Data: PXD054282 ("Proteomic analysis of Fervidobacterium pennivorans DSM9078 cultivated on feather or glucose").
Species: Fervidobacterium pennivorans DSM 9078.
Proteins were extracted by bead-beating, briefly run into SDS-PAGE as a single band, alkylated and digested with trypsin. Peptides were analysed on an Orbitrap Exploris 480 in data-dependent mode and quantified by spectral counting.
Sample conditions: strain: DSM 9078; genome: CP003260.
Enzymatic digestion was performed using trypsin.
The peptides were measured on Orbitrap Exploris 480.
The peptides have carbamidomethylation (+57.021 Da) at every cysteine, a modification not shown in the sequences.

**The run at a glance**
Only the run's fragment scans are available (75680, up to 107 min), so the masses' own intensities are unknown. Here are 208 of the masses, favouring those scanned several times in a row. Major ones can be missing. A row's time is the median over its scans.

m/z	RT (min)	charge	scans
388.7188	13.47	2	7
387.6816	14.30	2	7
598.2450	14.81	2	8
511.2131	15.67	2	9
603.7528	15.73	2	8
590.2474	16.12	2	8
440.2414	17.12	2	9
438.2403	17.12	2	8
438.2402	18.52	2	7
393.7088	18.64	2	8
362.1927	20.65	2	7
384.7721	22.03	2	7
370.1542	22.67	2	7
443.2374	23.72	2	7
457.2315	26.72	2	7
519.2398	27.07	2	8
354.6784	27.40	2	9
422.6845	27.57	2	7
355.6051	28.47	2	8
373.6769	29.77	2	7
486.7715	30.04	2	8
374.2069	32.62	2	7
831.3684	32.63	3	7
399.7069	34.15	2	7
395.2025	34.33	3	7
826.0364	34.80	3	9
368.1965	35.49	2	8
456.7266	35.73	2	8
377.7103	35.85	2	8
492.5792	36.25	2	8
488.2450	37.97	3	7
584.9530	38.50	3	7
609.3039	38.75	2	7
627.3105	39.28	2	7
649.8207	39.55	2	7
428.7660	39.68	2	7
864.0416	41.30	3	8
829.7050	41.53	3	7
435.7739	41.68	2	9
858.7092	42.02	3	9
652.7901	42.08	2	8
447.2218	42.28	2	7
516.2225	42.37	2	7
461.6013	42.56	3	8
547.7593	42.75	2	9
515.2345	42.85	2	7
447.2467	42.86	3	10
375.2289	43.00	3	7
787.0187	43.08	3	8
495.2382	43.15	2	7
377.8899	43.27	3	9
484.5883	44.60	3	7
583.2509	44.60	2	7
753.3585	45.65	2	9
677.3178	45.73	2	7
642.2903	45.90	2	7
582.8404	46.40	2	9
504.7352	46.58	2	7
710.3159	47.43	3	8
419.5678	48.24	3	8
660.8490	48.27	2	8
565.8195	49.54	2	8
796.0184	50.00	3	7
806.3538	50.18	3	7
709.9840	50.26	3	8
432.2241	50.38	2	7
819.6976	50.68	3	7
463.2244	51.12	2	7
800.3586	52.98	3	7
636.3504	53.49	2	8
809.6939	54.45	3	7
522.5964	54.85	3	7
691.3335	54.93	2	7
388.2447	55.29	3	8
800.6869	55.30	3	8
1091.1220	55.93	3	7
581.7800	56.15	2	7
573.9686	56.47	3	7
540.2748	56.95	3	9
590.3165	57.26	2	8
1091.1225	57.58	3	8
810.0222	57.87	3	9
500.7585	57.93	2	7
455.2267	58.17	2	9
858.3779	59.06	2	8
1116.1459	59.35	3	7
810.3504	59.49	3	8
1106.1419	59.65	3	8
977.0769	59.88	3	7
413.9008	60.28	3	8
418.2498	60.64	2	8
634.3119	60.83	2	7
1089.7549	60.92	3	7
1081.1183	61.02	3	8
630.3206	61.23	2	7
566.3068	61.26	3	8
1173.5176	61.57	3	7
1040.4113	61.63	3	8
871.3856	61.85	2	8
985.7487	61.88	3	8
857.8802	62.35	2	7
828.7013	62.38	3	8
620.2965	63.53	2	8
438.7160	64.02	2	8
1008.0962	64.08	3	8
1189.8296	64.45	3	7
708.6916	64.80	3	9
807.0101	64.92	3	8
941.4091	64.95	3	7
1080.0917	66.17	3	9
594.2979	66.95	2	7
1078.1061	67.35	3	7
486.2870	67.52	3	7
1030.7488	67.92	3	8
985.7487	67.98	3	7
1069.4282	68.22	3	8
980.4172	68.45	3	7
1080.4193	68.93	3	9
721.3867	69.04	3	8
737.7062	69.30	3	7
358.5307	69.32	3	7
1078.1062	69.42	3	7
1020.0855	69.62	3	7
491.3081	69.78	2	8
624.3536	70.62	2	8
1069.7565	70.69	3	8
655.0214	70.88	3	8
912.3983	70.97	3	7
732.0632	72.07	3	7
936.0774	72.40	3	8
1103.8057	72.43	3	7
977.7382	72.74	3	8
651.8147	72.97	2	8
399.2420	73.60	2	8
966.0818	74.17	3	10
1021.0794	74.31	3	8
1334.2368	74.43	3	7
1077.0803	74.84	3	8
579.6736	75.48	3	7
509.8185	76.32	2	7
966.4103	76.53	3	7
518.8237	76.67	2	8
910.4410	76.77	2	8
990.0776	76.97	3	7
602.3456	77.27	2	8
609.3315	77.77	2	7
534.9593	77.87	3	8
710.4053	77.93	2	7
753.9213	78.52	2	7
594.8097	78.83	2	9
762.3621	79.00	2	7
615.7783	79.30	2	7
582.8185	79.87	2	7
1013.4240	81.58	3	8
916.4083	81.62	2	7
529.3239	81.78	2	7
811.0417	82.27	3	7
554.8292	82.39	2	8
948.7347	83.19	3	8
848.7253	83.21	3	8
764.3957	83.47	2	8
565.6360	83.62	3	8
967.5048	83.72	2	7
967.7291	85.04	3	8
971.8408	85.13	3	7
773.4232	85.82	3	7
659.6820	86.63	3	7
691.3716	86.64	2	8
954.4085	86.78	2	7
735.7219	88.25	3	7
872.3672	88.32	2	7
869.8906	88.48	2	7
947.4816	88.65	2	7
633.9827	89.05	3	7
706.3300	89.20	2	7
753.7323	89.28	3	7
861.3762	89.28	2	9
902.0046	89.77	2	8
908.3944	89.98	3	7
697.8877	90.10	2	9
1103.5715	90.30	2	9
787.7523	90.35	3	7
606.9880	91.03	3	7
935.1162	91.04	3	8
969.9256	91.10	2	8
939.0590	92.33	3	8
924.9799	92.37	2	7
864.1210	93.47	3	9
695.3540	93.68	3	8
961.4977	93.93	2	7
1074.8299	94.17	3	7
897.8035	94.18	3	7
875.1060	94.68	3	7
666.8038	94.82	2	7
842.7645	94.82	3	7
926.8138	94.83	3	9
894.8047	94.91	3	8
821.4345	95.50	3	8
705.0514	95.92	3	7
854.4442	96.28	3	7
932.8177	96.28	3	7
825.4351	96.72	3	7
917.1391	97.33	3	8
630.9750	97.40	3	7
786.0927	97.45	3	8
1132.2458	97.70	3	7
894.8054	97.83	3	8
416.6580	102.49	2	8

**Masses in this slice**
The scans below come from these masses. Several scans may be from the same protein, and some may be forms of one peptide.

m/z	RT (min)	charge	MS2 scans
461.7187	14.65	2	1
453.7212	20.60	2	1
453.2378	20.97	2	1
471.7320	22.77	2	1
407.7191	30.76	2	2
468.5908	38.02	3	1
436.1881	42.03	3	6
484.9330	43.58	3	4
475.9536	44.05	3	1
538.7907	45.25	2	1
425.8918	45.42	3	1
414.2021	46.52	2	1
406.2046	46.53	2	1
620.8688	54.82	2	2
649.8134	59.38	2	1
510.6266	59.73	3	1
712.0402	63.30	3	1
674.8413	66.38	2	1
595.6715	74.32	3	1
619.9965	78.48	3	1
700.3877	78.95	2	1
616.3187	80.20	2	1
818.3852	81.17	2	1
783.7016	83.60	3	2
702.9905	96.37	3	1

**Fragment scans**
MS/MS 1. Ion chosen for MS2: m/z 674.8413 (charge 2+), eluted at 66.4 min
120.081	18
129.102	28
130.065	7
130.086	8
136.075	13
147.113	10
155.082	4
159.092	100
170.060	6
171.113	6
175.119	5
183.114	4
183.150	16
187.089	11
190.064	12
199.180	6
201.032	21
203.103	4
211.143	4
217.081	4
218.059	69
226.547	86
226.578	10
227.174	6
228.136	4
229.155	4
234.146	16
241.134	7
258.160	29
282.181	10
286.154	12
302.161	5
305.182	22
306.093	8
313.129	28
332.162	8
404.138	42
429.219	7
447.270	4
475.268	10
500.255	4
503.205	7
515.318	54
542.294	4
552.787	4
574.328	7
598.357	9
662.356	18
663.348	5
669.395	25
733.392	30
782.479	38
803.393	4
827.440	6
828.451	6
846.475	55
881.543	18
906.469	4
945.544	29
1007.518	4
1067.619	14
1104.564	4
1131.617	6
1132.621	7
Peak assignments: 147.113: y1 +K; 234.146: y2 +S; 305.182: y3 +A; 515.318: y5 +PI; 662.356: y6 +M[Oxidation]; 733.392: y7 +A; 846.475: y8 +L; 945.544: y9 +V; 1131.617: y10 +W; 218.059: b2 +GC; 404.138: b3 +W; 503.205: b4 +V; 129.102: y1-H2O; 130.086: y1-NH3; 598.357: y6-CH4SO; 669.395: y7-CH4SO; 782.479: y8-CH4SO; 881.543: y9-CH4SO; 1067.619: y10-CH4SO; 190.064: a2; 183.150: int. PI-CO; 211.143: int. PI; 258.160: int. WV-CO; 282.181: int. PIA; 286.154: int. WV; 332.162: int. LAM[Oxidation]; 429.219: int. LAM[Oxidation]P; 159.092: W immonium; 1132.621: y10 isotope
Match: GCWVLAM[Oxidation]PIASK 99%

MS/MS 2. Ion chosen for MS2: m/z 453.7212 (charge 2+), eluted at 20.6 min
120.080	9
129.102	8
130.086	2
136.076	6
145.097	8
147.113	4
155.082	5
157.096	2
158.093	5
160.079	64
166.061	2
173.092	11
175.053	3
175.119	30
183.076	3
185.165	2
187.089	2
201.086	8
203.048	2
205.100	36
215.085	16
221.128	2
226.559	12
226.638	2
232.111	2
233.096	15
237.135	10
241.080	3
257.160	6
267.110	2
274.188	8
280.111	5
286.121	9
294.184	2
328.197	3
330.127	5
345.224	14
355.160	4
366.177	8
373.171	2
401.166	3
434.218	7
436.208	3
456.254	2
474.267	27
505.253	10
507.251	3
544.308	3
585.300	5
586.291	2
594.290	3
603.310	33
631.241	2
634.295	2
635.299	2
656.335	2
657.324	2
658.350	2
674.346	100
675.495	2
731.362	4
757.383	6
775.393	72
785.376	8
Peak assignments: 175.119: y1 +R; 274.188: y2 +V; 345.224: y3 +A; 474.267: y4 +E; 603.310: y5 +E; 674.346: y6 +A; 775.393: y7 +T; 233.096: b2 +MT; 158.093: y1-NH3; 257.160: y2-NH3; 328.197: y3-NH3; 456.254: y4-H2O; 585.300: y5-H2O; 656.335: y6-H2O; 657.324: y6-NH3; 757.383: y7-H2O; 215.085: b2-H2O; 286.121: b3-H2O; 205.100: a2; 145.097: int. TA-CO; 155.082: int. TA-H2O; 173.092: int. TA; 183.076: int. AE-H2O; 201.086: int. AE; 330.127: int. AEE; 401.166: int. AEEA
Match: MTAEEAVR 99%
Another precursor seems to contribute: VHEIDQEACVR (3+), giving 237.135: b2; 366.177: b3; 434.218: y3; 505.253: y4; 594.290: b5; 634.295: y5

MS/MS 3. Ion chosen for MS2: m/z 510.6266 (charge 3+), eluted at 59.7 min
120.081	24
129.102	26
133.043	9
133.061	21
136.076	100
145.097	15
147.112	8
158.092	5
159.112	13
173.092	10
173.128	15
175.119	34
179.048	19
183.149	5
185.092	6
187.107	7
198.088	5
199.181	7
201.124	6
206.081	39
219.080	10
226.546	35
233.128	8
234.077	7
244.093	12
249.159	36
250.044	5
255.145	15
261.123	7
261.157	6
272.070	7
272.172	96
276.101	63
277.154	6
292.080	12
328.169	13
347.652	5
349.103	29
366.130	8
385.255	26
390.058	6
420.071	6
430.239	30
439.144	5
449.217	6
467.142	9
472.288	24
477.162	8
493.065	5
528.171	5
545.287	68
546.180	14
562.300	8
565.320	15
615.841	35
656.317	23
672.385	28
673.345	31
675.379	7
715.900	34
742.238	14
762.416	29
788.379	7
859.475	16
Peak assignments: 175.119: y1 +R; 472.288: y8++; 565.320: y10++ +AD; 615.841: y11++ +T; 672.385: y12++ +I; 715.900: y13++ +S; 187.107: b2 +VS; 158.092: y1-NH3; 159.112: a2
Match: VSITADSGRLELIR 90%

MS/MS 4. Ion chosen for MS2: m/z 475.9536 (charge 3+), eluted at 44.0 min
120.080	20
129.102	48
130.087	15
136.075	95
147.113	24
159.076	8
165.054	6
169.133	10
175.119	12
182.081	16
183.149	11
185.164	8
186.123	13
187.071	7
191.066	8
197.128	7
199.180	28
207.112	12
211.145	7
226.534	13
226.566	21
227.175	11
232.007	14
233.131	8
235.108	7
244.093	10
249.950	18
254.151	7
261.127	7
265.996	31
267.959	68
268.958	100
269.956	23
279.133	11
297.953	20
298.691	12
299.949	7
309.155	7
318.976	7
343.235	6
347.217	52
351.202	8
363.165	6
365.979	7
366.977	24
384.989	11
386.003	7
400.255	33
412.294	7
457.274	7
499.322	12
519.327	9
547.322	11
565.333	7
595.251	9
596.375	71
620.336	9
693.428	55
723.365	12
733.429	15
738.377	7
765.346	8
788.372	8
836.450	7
Peak assignments: 147.113: y1 +K; 343.235: y3 +PV; 400.255: y4 +G; 499.322: y5 +V; 596.375: y6 +P; 298.691: y6++; 693.428: y7 +P; 347.217: y7++; 186.123: b2 +GK; 412.294: b4 +II; 733.429: b7 +YSA; 129.102: y1-H2O; 130.087: y1-NH3; 254.151: int. PVG; 351.202: int. PPVG; 547.322: int. PPVGPV; 136.075: Y immonium
Match: GKIIYSAPPVGPVK 99%

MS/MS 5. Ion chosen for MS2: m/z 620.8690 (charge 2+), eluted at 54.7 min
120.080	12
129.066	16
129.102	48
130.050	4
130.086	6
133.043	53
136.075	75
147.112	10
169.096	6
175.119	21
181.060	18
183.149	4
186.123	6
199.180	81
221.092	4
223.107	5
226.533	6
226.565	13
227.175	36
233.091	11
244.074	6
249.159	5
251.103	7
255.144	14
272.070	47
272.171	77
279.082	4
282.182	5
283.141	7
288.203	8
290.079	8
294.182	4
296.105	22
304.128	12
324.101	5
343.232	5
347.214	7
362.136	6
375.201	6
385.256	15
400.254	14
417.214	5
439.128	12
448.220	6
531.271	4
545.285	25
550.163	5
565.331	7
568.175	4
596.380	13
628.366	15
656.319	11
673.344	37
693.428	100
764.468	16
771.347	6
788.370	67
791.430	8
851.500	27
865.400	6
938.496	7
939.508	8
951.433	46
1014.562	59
Against scan 4, this peptide measures about 185.12 Da lighter. The peaks in common include scan 4's y1, y3, y4, y6, y7 and y7++. Shifted by that mass: scan 4's b4 to 227.175 (b2 here).
Peak assignments: 147.112: y1 +K; 343.232: y3 +PV; 400.254: y4 +G; 596.380: y6 +PV; 693.428: y7 +P; 347.214: y7++; 764.468: y8 +A; 851.500: y9 +S; 1014.562: y10 +Y; 227.175: b2 +II; 129.102: y1-H2O; 130.086: y1-NH3; 199.180: a2; 294.182: int. PPV; 136.075: Y immonium
Match: IIYSAPPVGPVK 99%

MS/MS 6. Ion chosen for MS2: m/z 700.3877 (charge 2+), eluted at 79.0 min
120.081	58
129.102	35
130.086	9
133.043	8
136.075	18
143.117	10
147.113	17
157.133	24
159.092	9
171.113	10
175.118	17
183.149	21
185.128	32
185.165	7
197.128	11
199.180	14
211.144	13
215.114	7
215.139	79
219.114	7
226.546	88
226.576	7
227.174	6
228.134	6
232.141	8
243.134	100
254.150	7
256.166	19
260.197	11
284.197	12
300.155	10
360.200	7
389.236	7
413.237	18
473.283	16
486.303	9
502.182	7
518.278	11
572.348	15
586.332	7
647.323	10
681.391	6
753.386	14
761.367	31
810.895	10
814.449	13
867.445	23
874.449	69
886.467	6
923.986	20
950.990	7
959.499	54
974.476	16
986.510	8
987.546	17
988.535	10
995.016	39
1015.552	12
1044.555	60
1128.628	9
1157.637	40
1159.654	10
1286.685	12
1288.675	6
Peak assignments: 147.113: y1 +K; 260.197: y2 +L; 389.236: y3 +E; 518.278: y4 +E; 647.323: y5 +E; 761.367: y6 +N; 874.449: y7 +L; 1044.555: y9 +GI; 1157.637: y10 +L; 1286.685: y11 +E; 243.134: b2 +IE; 413.237: b4 +LG; 129.102: y1-H2O; 130.086: y1-NH3; 215.139: a2; 284.197: int. LGI; 300.155: int. ELG
Match: IELGILNEEELK 99%

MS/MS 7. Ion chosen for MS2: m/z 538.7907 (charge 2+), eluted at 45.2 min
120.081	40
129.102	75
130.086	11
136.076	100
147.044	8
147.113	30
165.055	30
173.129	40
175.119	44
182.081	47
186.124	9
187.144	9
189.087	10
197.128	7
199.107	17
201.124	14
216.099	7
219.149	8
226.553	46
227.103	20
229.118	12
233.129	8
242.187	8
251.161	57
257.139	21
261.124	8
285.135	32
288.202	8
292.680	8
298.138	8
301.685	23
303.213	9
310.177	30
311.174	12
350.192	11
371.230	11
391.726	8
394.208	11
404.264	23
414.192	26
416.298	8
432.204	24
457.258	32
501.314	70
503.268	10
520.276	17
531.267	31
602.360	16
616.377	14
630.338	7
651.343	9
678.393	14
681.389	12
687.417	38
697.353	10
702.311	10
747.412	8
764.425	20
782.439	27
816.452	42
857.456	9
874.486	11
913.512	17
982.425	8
Peak assignments: 175.119: y1 +R; 288.202: y2 +I; 616.377: y5 +SQI; 687.417: y6 +A; 816.452: y7 +E; 913.512: y8 +P; 457.258: y8++; 261.124: b2 +YP; 233.129: a2; 298.138: int. PEA; 136.076: Y immonium
Match: YPEASQIIR 90%

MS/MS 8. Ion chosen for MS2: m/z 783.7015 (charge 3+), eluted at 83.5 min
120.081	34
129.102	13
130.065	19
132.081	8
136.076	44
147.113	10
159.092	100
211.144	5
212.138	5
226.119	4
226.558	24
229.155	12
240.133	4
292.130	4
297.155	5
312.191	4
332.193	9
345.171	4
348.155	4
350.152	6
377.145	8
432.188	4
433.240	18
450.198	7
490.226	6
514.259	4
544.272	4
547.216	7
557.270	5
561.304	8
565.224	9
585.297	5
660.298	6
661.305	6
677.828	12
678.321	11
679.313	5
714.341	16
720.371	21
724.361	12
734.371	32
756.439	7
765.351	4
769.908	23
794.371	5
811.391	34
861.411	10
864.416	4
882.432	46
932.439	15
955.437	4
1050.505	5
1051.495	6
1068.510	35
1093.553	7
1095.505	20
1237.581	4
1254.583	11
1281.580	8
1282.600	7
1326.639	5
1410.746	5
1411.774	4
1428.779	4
Peak assignments: 147.113: y1 +K; 332.193: y3 +GQ; 433.240: y4 +T; 561.304: y5 +Q; 724.361: y6 +Y; 811.391: y7 +S; 882.432: y8 +A; 1068.510: y9 +W; 1254.583: y10 +W; 514.259: b5; 585.297: b6 +A; 714.341: b7 +E; 861.411: b8 +F; 932.439: b9 +A; 1095.505: b10 +Y; 1281.580: b11 +W; 129.102: y1-H2O; 544.272: y5-NH3; 794.371: y7-NH3; 864.416: y8-H2O; 1050.505: y9-H2O; 1051.495: y9-NH3; 226.119: b2-NH3; 292.130: int. YQ; 348.155: int. AEF; 350.152: int. YW; 450.198: int. ASYQ; 120.081: F immonium; 136.076: Y immonium; 159.092: W immonium
Match: NKEAAAEFAYWWASYQTGQK 99%

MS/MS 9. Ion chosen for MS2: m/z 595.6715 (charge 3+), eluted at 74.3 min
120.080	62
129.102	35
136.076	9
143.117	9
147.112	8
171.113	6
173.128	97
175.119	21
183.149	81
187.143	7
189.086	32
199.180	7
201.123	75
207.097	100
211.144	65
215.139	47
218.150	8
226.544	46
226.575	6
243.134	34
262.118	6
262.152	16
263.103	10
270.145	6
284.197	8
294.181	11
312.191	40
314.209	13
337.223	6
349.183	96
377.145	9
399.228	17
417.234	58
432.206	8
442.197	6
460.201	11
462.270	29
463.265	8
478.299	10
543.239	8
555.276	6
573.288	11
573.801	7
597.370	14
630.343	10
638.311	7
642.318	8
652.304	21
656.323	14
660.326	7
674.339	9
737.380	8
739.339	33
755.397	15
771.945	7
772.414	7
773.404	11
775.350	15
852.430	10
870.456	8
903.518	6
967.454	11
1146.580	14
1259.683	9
Compared with scan 6, the neutral mass is about 385.23 Da heavier. Shared peaks include that scan's b2 and y1. Shifted by that mass: scan 6's y4 to 903.518 (y8 here), y6 to 1146.580 (y10 here), y7 to 1259.683 (y11 here).
Peak assignments: 147.112: y1 +K; 218.150: y2 +A; 903.518: y8; 1146.580: y10 +NE; 573.801: y10++; 1259.683: y11 +L; 630.343: y11++; 771.945: y14++ +LGI; 243.134: b2 +IE; 129.102: y1-H2O; 201.123: y2-NH3; 314.209: y6-H2O++; 215.139: a2
Match: IELGILNEEELKSVAK 90%

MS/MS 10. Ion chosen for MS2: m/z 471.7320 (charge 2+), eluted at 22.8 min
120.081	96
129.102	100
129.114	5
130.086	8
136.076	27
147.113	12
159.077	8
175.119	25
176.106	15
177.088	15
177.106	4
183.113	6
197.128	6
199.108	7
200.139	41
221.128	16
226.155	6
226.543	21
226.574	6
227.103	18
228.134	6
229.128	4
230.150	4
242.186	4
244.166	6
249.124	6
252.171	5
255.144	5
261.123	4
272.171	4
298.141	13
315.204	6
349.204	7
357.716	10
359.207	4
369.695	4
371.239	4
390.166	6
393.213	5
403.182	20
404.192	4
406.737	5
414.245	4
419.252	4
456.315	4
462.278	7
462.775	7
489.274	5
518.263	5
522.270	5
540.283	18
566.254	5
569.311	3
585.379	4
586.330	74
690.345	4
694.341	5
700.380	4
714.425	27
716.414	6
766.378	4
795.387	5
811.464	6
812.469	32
Peak assignments: 177.088: y2 +AS; 403.182: y4 +PE; 694.341: y6 +KY; 795.387: y7 +T; 249.124: b2 +FT; 540.283: b4 +KY; 766.378: b6 +PE; 159.077: y2-H2O; 359.207: b3-H2O; 522.270: b4-H2O; 221.128: a2; 298.141: int. PEA; 390.166: int. YPE; 393.213: int. TKY; 518.263: int. KYPE; 120.081: F immonium; 136.076: Y immonium
Match: FTKYPEAS 75%; else other 25%

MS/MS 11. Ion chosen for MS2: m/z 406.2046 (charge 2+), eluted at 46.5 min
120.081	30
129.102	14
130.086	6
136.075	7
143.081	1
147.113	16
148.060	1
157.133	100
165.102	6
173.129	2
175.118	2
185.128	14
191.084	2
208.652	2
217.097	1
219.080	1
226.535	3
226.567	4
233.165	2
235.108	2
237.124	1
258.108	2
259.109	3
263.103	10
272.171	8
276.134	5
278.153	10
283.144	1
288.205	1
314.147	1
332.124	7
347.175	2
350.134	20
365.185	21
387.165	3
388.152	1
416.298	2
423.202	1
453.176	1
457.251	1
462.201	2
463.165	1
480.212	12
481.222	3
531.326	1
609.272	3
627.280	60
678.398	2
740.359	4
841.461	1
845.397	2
Peak assignments: 147.113: y1 +K; 278.153: y2 +M; 365.185: y3 +S; 480.212: y4 +D; 627.280: y5 +F; 314.147: y5++; 740.359: y6 +I; 185.128: b2 +AI; 129.102: y1-H2O; 130.086: y1-NH3; 347.175: y3-H2O; 462.201: y4-H2O; 609.272: y5-H2O; 157.133: a2; 191.084: int. SM-CO; 219.080: int. SM; 235.108: int. FD-CO; 263.103: int. FD; 332.124: int. FDS-H2O; 350.134: int. FDS; 120.081: F immonium
Match: AIFDSMK 99%

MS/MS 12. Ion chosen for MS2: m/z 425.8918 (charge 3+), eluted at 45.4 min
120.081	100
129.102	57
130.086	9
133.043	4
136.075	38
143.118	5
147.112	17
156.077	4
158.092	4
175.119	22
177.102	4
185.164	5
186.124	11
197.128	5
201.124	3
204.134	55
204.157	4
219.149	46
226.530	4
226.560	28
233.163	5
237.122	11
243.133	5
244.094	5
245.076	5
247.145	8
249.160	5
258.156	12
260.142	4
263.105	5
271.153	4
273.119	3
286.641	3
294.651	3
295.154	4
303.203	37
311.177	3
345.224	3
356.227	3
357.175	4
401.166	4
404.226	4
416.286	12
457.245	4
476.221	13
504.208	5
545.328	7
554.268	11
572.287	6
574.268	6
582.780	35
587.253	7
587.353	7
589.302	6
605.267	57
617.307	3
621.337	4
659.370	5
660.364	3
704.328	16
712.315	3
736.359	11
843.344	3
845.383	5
Peak assignments: 147.112: y1 +K; 204.134: y2 +G; 303.203: y3 +V; 416.286: y4 +L; 545.328: y5 +E; 659.370: y6 +N; 260.142: b2 +MK; 504.208: b4 +DE; 129.102: y1-H2O; 130.086: y1-NH3; 186.124: y2-H2O; 244.094: b4-NH3++; 843.344: b7-NH3; 357.175: int. ELN
Match: MKDELNELVGK 99%

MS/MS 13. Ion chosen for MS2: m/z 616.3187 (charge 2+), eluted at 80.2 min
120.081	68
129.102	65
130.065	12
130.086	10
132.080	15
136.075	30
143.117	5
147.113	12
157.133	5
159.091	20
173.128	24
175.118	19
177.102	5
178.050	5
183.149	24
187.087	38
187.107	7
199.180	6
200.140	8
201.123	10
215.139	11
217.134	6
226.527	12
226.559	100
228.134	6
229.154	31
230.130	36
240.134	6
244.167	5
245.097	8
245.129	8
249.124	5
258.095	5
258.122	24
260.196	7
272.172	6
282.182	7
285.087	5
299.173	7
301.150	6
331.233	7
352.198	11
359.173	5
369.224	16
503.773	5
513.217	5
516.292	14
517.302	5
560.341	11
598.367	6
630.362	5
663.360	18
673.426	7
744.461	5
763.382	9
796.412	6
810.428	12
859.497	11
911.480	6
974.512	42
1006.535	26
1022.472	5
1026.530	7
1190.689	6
Peak assignments: 147.113: y1 +K; 260.196: y2 +L; 331.233: y3 +A; 560.341: y5 +TQ; 673.426: y6 +L; 744.461: y7 +A; 859.497: y8 +D; 974.512: y9 +D; 258.122: b2 +AW; 129.102: y1-H2O; 130.086: y1-NH3; 230.130: a2; 301.150: int. TQA; 159.091: W immonium
Match: AWDDALTQALK 99%

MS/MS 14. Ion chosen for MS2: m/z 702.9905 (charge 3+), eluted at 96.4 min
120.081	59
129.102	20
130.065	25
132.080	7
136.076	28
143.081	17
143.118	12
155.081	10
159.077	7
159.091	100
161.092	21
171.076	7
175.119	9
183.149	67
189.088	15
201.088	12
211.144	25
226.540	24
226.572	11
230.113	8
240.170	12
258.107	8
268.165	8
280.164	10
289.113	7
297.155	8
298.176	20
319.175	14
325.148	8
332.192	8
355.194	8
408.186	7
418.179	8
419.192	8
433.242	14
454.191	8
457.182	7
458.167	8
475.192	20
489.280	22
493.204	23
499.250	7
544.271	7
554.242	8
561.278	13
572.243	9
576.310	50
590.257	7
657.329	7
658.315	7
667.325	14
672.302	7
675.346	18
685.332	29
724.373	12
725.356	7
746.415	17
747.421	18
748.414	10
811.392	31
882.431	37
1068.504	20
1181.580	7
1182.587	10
Compared with scan 8, the neutral mass is about 242.13 Da lighter. Recurring here: scan 8's y3, y4, y6, y7, y8 and y9.
Peak assignments: 332.192: y3 +GQK; 433.242: y4 +T; 724.373: y6 +YQ; 811.392: y7 +S; 882.431: y8 +A; 1068.504: y9 +W; 201.088: b2 +EA; 129.102: y1-H2O; 544.271: y5-NH3; 325.148: b4-H2O; 454.191: b5-H2O; 672.302: b7-H2O; 419.192: int. AAEF; 120.081: F immonium; 136.076: Y immonium; 159.091: W immonium
Match: EAAAEFAYWWASYQTGQK 90%

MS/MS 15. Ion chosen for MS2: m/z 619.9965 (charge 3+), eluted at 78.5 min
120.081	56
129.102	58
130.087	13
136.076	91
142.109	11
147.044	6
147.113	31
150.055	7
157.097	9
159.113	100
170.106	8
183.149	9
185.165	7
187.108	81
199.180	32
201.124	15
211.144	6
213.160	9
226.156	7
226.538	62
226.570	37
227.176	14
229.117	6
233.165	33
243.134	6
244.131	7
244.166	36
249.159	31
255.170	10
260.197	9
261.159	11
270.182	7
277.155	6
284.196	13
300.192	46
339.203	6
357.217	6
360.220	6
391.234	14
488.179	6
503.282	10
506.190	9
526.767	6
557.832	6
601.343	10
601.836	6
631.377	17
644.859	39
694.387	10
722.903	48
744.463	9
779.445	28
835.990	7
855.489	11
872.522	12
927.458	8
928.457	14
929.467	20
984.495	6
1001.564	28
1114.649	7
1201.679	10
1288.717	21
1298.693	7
Peak assignments: 147.113: y1 +K; 244.166: y2 +P; 357.217: y6++; 261.159: b2 +FI; 129.102: y1-H2O; 130.087: y1-NH3; 226.156: y2-H2O; 233.165: a2; 120.081: F immonium; 136.076: Y immonium
Match: FIEVLNEYHLEINPK 90%

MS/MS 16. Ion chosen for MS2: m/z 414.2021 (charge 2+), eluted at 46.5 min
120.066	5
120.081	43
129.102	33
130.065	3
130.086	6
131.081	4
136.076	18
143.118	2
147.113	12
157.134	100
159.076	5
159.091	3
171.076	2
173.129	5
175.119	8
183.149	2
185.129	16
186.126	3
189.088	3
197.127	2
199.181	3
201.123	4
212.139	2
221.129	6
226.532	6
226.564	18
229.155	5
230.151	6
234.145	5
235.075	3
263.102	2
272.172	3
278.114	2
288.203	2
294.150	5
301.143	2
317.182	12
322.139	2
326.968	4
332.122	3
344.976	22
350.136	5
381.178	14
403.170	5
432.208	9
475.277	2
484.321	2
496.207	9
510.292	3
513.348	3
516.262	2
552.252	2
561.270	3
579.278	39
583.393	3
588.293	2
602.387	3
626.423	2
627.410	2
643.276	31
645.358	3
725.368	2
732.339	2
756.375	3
Against scan 11, this peptide measures about 15.99 Da heavier. The peaks in common include scan 11's b2 and y1. Shifted by that mass, divided by the ion's charge: that scan's y2 to 294.150, y3 to 381.178, y4 to 496.207, y5 to 643.276, y5++ to 322.139.
Peak assignments: 147.113: y1 +K; 294.150: y2 +M[Oxidation]; 381.178: y3 +S; 496.207: y4 +D; 643.276: y5 +F; 322.139: y5++; 185.129: b2 +AI; 129.102: y1-H2O; 130.086: y1-NH3; 230.151: y2-CH4SO; 317.182: y3-CH4SO; 432.208: y4-CH4SO; 579.278: y5-CH4SO; 157.134: a2; 235.075: int. SM[Oxidation]; 263.102: int. FD; 332.122: int. FDS-H2O; 350.136: int. FDS; 120.081: F immonium
Match: AIFDSM[Oxidation]K 99%

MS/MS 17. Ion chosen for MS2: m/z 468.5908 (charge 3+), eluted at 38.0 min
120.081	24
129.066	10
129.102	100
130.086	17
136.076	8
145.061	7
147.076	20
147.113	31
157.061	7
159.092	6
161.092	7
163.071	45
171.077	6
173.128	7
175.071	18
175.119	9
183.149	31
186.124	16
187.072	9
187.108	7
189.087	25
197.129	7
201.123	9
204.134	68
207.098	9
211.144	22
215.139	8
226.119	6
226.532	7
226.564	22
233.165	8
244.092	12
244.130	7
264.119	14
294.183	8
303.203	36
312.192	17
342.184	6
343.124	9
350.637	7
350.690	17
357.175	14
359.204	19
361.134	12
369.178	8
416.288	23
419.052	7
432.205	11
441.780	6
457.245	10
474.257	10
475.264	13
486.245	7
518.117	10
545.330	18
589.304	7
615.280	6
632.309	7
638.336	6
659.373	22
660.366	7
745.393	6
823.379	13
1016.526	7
Relative to scan 12, the neutral mass is about 128.10 Da heavier. Shared peaks include that scan's y1, y2, y3, y4, y5 and y6. Shifted by that mass: scan 12's b4 to 632.309 (b5 here).
Peak assignments: 147.113: y1 +K; 204.134: y2 +G; 303.203: y3 +V; 416.288: y4 +L; 545.330: y5 +E; 659.373: y6 +N; 1016.526: y9 +DEL; 638.336: y11++ +MK; 632.309: b5; 745.393: b6 +L; 129.102: y1-H2O; 130.086: y1-NH3; 186.124: y2-H2O; 187.108: y2-NH3; 615.280: b5-NH3; 357.175: int. ELN
Match: KMKDELNELVGK 99%

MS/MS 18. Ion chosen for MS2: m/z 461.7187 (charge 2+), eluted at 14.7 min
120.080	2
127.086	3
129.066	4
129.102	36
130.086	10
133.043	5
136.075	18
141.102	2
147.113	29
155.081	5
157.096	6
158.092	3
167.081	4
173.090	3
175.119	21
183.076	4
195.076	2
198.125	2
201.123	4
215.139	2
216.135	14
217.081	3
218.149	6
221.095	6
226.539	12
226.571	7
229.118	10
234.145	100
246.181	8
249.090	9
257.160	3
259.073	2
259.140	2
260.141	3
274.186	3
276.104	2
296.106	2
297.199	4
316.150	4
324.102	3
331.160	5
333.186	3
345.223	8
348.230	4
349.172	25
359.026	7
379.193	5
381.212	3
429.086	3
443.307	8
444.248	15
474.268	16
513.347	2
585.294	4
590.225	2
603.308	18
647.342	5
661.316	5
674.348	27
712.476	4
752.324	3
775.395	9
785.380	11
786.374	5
Against scan 2, the neutral mass is about 16.00 Da heavier. The peaks in common include that scan's y1, y2, y3, y4, y5, y6 and y7. Moved by the same mass: scan 2's b2 to 249.090.
Peak assignments: 175.119: y1 +R; 274.186: y2 +V; 345.223: y3 +A; 474.268: y4 +E; 603.308: y5 +E; 674.348: y6 +A; 775.395: y7 +T; 249.090: b2 +M[Oxidation]T; 158.092: y1-NH3; 257.160: y2-NH3; 585.294: y5-H2O; 379.193: y7-H2O++; 221.095: a2
Match: M[Oxidation]TAEEAVR 99%

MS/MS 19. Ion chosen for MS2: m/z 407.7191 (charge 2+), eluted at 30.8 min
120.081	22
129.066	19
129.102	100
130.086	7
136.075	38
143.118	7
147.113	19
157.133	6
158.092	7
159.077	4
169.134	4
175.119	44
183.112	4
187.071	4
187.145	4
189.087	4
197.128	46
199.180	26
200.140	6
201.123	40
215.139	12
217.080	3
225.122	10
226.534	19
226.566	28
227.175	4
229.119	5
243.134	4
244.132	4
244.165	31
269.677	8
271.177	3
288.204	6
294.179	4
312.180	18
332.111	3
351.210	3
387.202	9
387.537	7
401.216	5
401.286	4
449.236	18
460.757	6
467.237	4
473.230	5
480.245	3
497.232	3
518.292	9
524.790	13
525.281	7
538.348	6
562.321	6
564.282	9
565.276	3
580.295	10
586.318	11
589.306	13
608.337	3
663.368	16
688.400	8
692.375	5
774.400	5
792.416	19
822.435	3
Peak assignments: 147.113: y1 +K; 244.165: y2 +P; 473.230: y4 +ND; 586.318: y5 +I; 229.119: b2 +DL; 129.102: y1-H2O; 130.086: y1-NH3; 201.123: a2
Match: DLINDPK 35%; else other 65%

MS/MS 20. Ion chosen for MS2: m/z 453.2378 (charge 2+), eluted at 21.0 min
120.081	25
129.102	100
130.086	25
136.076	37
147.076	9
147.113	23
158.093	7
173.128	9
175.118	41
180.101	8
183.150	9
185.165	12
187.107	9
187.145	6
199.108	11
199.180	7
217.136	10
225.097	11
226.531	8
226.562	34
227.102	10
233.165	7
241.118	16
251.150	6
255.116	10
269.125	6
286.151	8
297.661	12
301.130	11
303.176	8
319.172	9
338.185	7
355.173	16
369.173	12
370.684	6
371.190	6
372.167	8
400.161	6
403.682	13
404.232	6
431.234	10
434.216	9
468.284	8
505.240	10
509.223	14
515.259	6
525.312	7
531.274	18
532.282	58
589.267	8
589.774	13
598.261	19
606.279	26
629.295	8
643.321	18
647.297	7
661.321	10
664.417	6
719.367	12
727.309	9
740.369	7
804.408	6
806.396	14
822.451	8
Peak assignments: 175.118: y1 +R; 319.172: y3 +SG; 505.240: y5 +AD; 606.279: y6 +T; 719.367: y7 +I; 806.396: y8 +S; 187.107: b2 +VS; 158.093: y1-NH3
Match: VSITADSGR 99%

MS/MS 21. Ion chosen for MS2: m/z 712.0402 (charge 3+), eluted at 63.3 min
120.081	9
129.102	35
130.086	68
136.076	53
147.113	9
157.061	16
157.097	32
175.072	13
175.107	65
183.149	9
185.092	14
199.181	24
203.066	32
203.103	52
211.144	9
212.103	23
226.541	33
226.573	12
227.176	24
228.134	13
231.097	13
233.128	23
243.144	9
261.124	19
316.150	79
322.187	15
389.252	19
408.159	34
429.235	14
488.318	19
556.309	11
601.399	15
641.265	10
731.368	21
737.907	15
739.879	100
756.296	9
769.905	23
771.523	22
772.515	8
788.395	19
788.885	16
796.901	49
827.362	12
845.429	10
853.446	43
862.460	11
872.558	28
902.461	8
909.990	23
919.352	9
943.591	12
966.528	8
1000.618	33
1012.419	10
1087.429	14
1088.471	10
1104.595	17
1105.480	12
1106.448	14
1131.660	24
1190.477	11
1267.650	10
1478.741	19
Peak assignments: 147.113: y1 +K; 862.460: y6; 1104.595: y8 +NK; 1267.650: y9 +Y; 1478.741: y11 +PN; 739.879: y11++; 796.901: y12++ +N; 853.446: y13++ +L; 909.990: y14++ +L; 966.528: y15++ +L; 203.066: b2 +SD; 316.150: b3 +L; 429.235: b4 +L; 129.102: y1-H2O; 130.086: y1-NH3; 845.429: y6-NH3; 731.368: y11-NH3++; 788.395: y12-NH3++; 175.072: a2; 199.181: int. LL-CO; 212.103: int. NP; 227.176: int. LL; 228.134: int. LN; 243.144: int. NK; 120.081: F immonium; 136.076: Y immonium
Match: SDLLLNPNYNKERPWFK 99%

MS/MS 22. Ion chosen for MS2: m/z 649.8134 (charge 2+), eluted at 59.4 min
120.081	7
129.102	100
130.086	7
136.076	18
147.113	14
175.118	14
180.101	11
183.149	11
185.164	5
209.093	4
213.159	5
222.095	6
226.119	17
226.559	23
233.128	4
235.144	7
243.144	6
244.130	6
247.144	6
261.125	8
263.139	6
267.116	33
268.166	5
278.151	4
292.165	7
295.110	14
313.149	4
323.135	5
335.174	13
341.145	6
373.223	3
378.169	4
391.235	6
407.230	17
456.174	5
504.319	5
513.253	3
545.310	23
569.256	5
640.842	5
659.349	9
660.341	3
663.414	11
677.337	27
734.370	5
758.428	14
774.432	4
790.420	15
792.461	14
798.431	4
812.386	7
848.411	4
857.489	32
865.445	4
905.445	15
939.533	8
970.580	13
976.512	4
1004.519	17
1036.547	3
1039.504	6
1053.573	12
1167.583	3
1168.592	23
Peak assignments: 175.118: y1 +R; 677.337: y5; 790.420: y6 +L; 905.445: y7 +D; 1004.519: y8 +V; 1167.583: y9 +Y; 295.110: b2 +MY; 267.116: a2; 136.076: Y immonium
Match: MYVDLPQNYR 99%

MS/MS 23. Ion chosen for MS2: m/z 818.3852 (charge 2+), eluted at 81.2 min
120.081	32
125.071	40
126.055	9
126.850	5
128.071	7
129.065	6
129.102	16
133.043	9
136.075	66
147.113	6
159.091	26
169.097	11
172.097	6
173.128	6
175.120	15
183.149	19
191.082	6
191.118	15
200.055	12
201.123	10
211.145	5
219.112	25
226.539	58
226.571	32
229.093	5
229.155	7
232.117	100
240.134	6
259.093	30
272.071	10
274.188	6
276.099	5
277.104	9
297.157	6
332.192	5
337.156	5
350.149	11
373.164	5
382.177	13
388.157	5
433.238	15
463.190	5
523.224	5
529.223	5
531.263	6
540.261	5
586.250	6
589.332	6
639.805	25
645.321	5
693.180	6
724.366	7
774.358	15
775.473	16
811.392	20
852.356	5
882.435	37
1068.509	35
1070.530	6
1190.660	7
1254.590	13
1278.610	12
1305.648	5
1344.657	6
Relative to scan 14, this peptide measures about 471.19 Da lighter. The peaks in common include that scan's y3, y4, y6, y7, y8 and y9.
Peak assignments: 147.113: y1 +K; 332.192: y3 +GQ; 433.238: y4 +T; 724.366: y6 +YQ; 811.392: y7 +S; 882.435: y8 +A; 1068.509: y9 +W; 1254.590: y10 +W; 219.112: b2 +FA; 382.177: b3 +Y; 129.102: y1-H2O; 191.118: a2; 120.081: F immonium; 136.075: Y immonium; 159.091: W immonium
Match: FAYWWASYQTGQK 99%

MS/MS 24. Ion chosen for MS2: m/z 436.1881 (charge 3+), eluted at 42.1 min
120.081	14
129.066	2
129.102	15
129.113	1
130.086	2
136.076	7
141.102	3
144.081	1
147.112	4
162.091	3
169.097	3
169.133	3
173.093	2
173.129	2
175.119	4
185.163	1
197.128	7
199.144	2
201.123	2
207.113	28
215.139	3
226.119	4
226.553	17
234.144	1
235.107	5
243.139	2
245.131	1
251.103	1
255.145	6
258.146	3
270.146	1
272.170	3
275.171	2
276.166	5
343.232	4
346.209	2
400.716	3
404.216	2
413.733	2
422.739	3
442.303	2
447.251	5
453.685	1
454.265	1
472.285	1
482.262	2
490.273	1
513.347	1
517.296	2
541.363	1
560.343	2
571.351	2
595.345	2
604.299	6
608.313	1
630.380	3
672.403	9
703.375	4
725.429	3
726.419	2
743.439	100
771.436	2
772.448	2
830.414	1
Peak assignments: no ion series assigned
Match: unknown

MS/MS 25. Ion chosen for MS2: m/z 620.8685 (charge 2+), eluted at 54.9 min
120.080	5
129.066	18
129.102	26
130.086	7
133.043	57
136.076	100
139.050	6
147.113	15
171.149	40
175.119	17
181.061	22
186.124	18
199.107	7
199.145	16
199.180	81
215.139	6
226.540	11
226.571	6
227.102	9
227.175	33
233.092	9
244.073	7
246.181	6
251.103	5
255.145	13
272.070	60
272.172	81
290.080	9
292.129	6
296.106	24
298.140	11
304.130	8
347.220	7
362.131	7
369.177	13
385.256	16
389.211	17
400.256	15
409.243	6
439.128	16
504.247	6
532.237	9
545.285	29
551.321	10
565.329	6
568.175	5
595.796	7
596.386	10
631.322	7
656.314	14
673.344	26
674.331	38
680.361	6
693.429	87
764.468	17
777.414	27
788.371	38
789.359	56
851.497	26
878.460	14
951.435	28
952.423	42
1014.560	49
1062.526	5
The same precursor as scan 5 and at about the same time. Shared peaks include scan 5's b2, y1, y4, y7, y7++, y8, y9 and y10.
Peak assignments: 147.113: y1 +K; 246.181: y2 +V; 400.256: y4 +GP; 693.429: y7 +PPV; 347.220: y7++; 764.468: y8 +A; 851.497: y9 +S; 1014.560: y10 +Y; 227.175: b2 +II; 129.102: y1-H2O; 130.086: y1-NH3; 199.180: a2; 136.076: Y immonium
Match: IIYSAPPVGPVK 99%

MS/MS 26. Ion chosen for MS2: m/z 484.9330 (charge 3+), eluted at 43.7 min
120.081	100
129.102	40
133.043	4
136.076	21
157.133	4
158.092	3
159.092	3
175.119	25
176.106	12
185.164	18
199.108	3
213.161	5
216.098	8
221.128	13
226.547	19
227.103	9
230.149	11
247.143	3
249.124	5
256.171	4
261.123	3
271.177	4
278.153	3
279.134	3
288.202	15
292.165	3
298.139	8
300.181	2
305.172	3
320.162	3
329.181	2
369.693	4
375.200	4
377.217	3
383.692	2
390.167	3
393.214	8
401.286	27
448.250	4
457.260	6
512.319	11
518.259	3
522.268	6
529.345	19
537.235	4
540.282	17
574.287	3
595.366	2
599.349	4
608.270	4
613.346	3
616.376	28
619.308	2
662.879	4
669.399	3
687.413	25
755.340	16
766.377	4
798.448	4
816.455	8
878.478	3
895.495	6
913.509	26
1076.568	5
Against scan 7, this peptide measures about 376.21 Da heavier. Shared peaks include that scan's y1, y2, y5, y6, y7, y8 and y8++.
Peak assignments: 175.119: y1 +R; 288.202: y2 +I; 401.286: y3 +I; 529.345: y4 +Q; 616.376: y5 +S; 687.413: y6 +A; 816.455: y7 +E; 913.509: y8 +P; 457.260: y8++; 1076.568: y9 +Y; 249.124: b2 +FT; 377.217: b3 +K; 540.282: b4 +Y; 766.377: b6 +PE; 383.692: b6++; 158.092: y1-NH3; 271.177: y2-NH3; 512.319: y4-NH3; 599.349: y5-NH3; 300.181: y5-NH3++; 669.399: y6-H2O; 798.448: y7-H2O; 895.495: y8-H2O; 448.250: y8-H2O++; 522.268: b4-H2O; 574.287: b10-H2O++; 221.128: a2; 199.108: int. PE-CO; 216.098: int. SQ; 227.103: int. PE; 230.149: int. TK; 261.123: int. YP; 292.165: int. KY; 298.139: int. PEA; 329.181: int. SQI; 375.200: int. TKY-H2O; 390.167: int. YPE; 393.214: int. TKY; 518.259: int. KYPE; 120.081: F immonium; 136.076: Y immonium
Match: FTKYPEASQIIR 99%

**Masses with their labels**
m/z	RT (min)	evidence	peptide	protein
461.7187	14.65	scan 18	M[Oxidation]TAEEAVR	Carbohydrate ABC transporter substrate-binding protein, CUT1 family (H9UCT4)
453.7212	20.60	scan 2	MTAEEAVR	Carbohydrate ABC transporter substrate-binding protein, CUT1 family (H9UCT4)
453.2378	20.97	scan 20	VSITADSGR	tRNA threonylcarbamoyladenosine biosynthesis protein TsaE (H9UA15)
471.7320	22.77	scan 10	FTKYPEAS (uncertain)	Carbohydrate ABC transporter substrate-binding protein, CUT1 family (H9UCT4), if the peptide is right
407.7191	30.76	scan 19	DLINDPK (only a guess)	Carbohydrate ABC transporter substrate-binding protein, CUT1 family (H9UCT4), if the peptide is right
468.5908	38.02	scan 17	KMKDELNELVGK	Carbohydrate ABC transporter substrate-binding protein, CUT1 family (H9UCT4)
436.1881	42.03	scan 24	unassigned	-
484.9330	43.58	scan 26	FTKYPEASQIIR	Carbohydrate ABC transporter substrate-binding protein, CUT1 family (H9UCT4)
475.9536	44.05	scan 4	GKIIYSAPPVGPVK	Carbohydrate ABC transporter substrate-binding protein, CUT1 family (H9UCT4)
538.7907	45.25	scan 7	YPEASQIIR	Carbohydrate ABC transporter substrate-binding protein, CUT1 family (H9UCT4)
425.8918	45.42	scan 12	MKDELNELVGK	Carbohydrate ABC transporter substrate-binding protein, CUT1 family (H9UCT4)
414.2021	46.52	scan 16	AIFDSM[Oxidation]K	Carbohydrate ABC transporter substrate-binding protein, CUT1 family (H9UCT4)
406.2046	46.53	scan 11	AIFDSMK	Carbohydrate ABC transporter substrate-binding protein, CUT1 family (H9UCT4)
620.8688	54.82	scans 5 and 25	IIYSAPPVGPVK	Carbohydrate ABC transporter substrate-binding protein, CUT1 family (H9UCT4)
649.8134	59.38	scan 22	MYVDLPQNYR	folE2
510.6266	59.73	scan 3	VSITADSGRLELIR	tRNA threonylcarbamoyladenosine biosynthesis protein TsaE (H9UA15)
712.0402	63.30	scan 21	SDLLLNPNYNKERPWFK	Carbohydrate ABC transporter substrate-binding protein, CUT1 family (H9UCT4)
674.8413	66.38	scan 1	GCWVLAM[Oxidation]PIASK	Carbohydrate ABC transporter substrate-binding protein, CUT1 family (H9UCT4)
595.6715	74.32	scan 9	IELGILNEEELKSVAK	tRNA threonylcarbamoyladenosine biosynthesis protein TsaE (H9UA15)
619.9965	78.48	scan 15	FIEVLNEYHLEINPK	folE2
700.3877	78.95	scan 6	IELGILNEEELK	tRNA threonylcarbamoyladenosine biosynthesis protein TsaE (H9UA15)
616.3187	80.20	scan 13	AWDDALTQALK	Carbohydrate ABC transporter substrate-binding protein, CUT1 family (H9UCT4)
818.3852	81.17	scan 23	FAYWWASYQTGQK	Carbohydrate ABC transporter substrate-binding protein, CUT1 family (H9UCT4)
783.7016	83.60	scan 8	NKEAAAEFAYWWASYQTGQK	Carbohydrate ABC transporter substrate-binding protein, CUT1 family (H9UCT4)
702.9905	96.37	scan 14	EAAAEFAYWWASYQTGQK	Carbohydrate ABC transporter substrate-binding protein, CUT1 family (H9UCT4)

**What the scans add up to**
- Scans 1, 2, 4, 5, 7, 8, 11, 12, 13, 14, 16, 17, 18, 21, 23, 25 and 26: 14 peptides of Carbohydrate ABC transporter substrate-binding protein, CUT1 family (Ferpe_1239, H9UCT4). These scans cover residues 30-40, 290-303, 309-340, 351-374, 382-393 and 404-423 of its 423 residues. Scans 10 and 19 may belong here too.
- Scans 3, 6, 9 and 20: 4 peptides of tRNA threonylcarbamoyladenosine biosynthesis protein TsaE (Ferpe_0207, H9UA15). These scans cover residues 9-24 and 141-154 of its 160 residues.
- Scans 15 and 22: 2 peptides of GTP cyclohydrolase FolE2 (folE2, H9UBW7). These scans cover residues 47-56 and 63-77 of its 261 residues.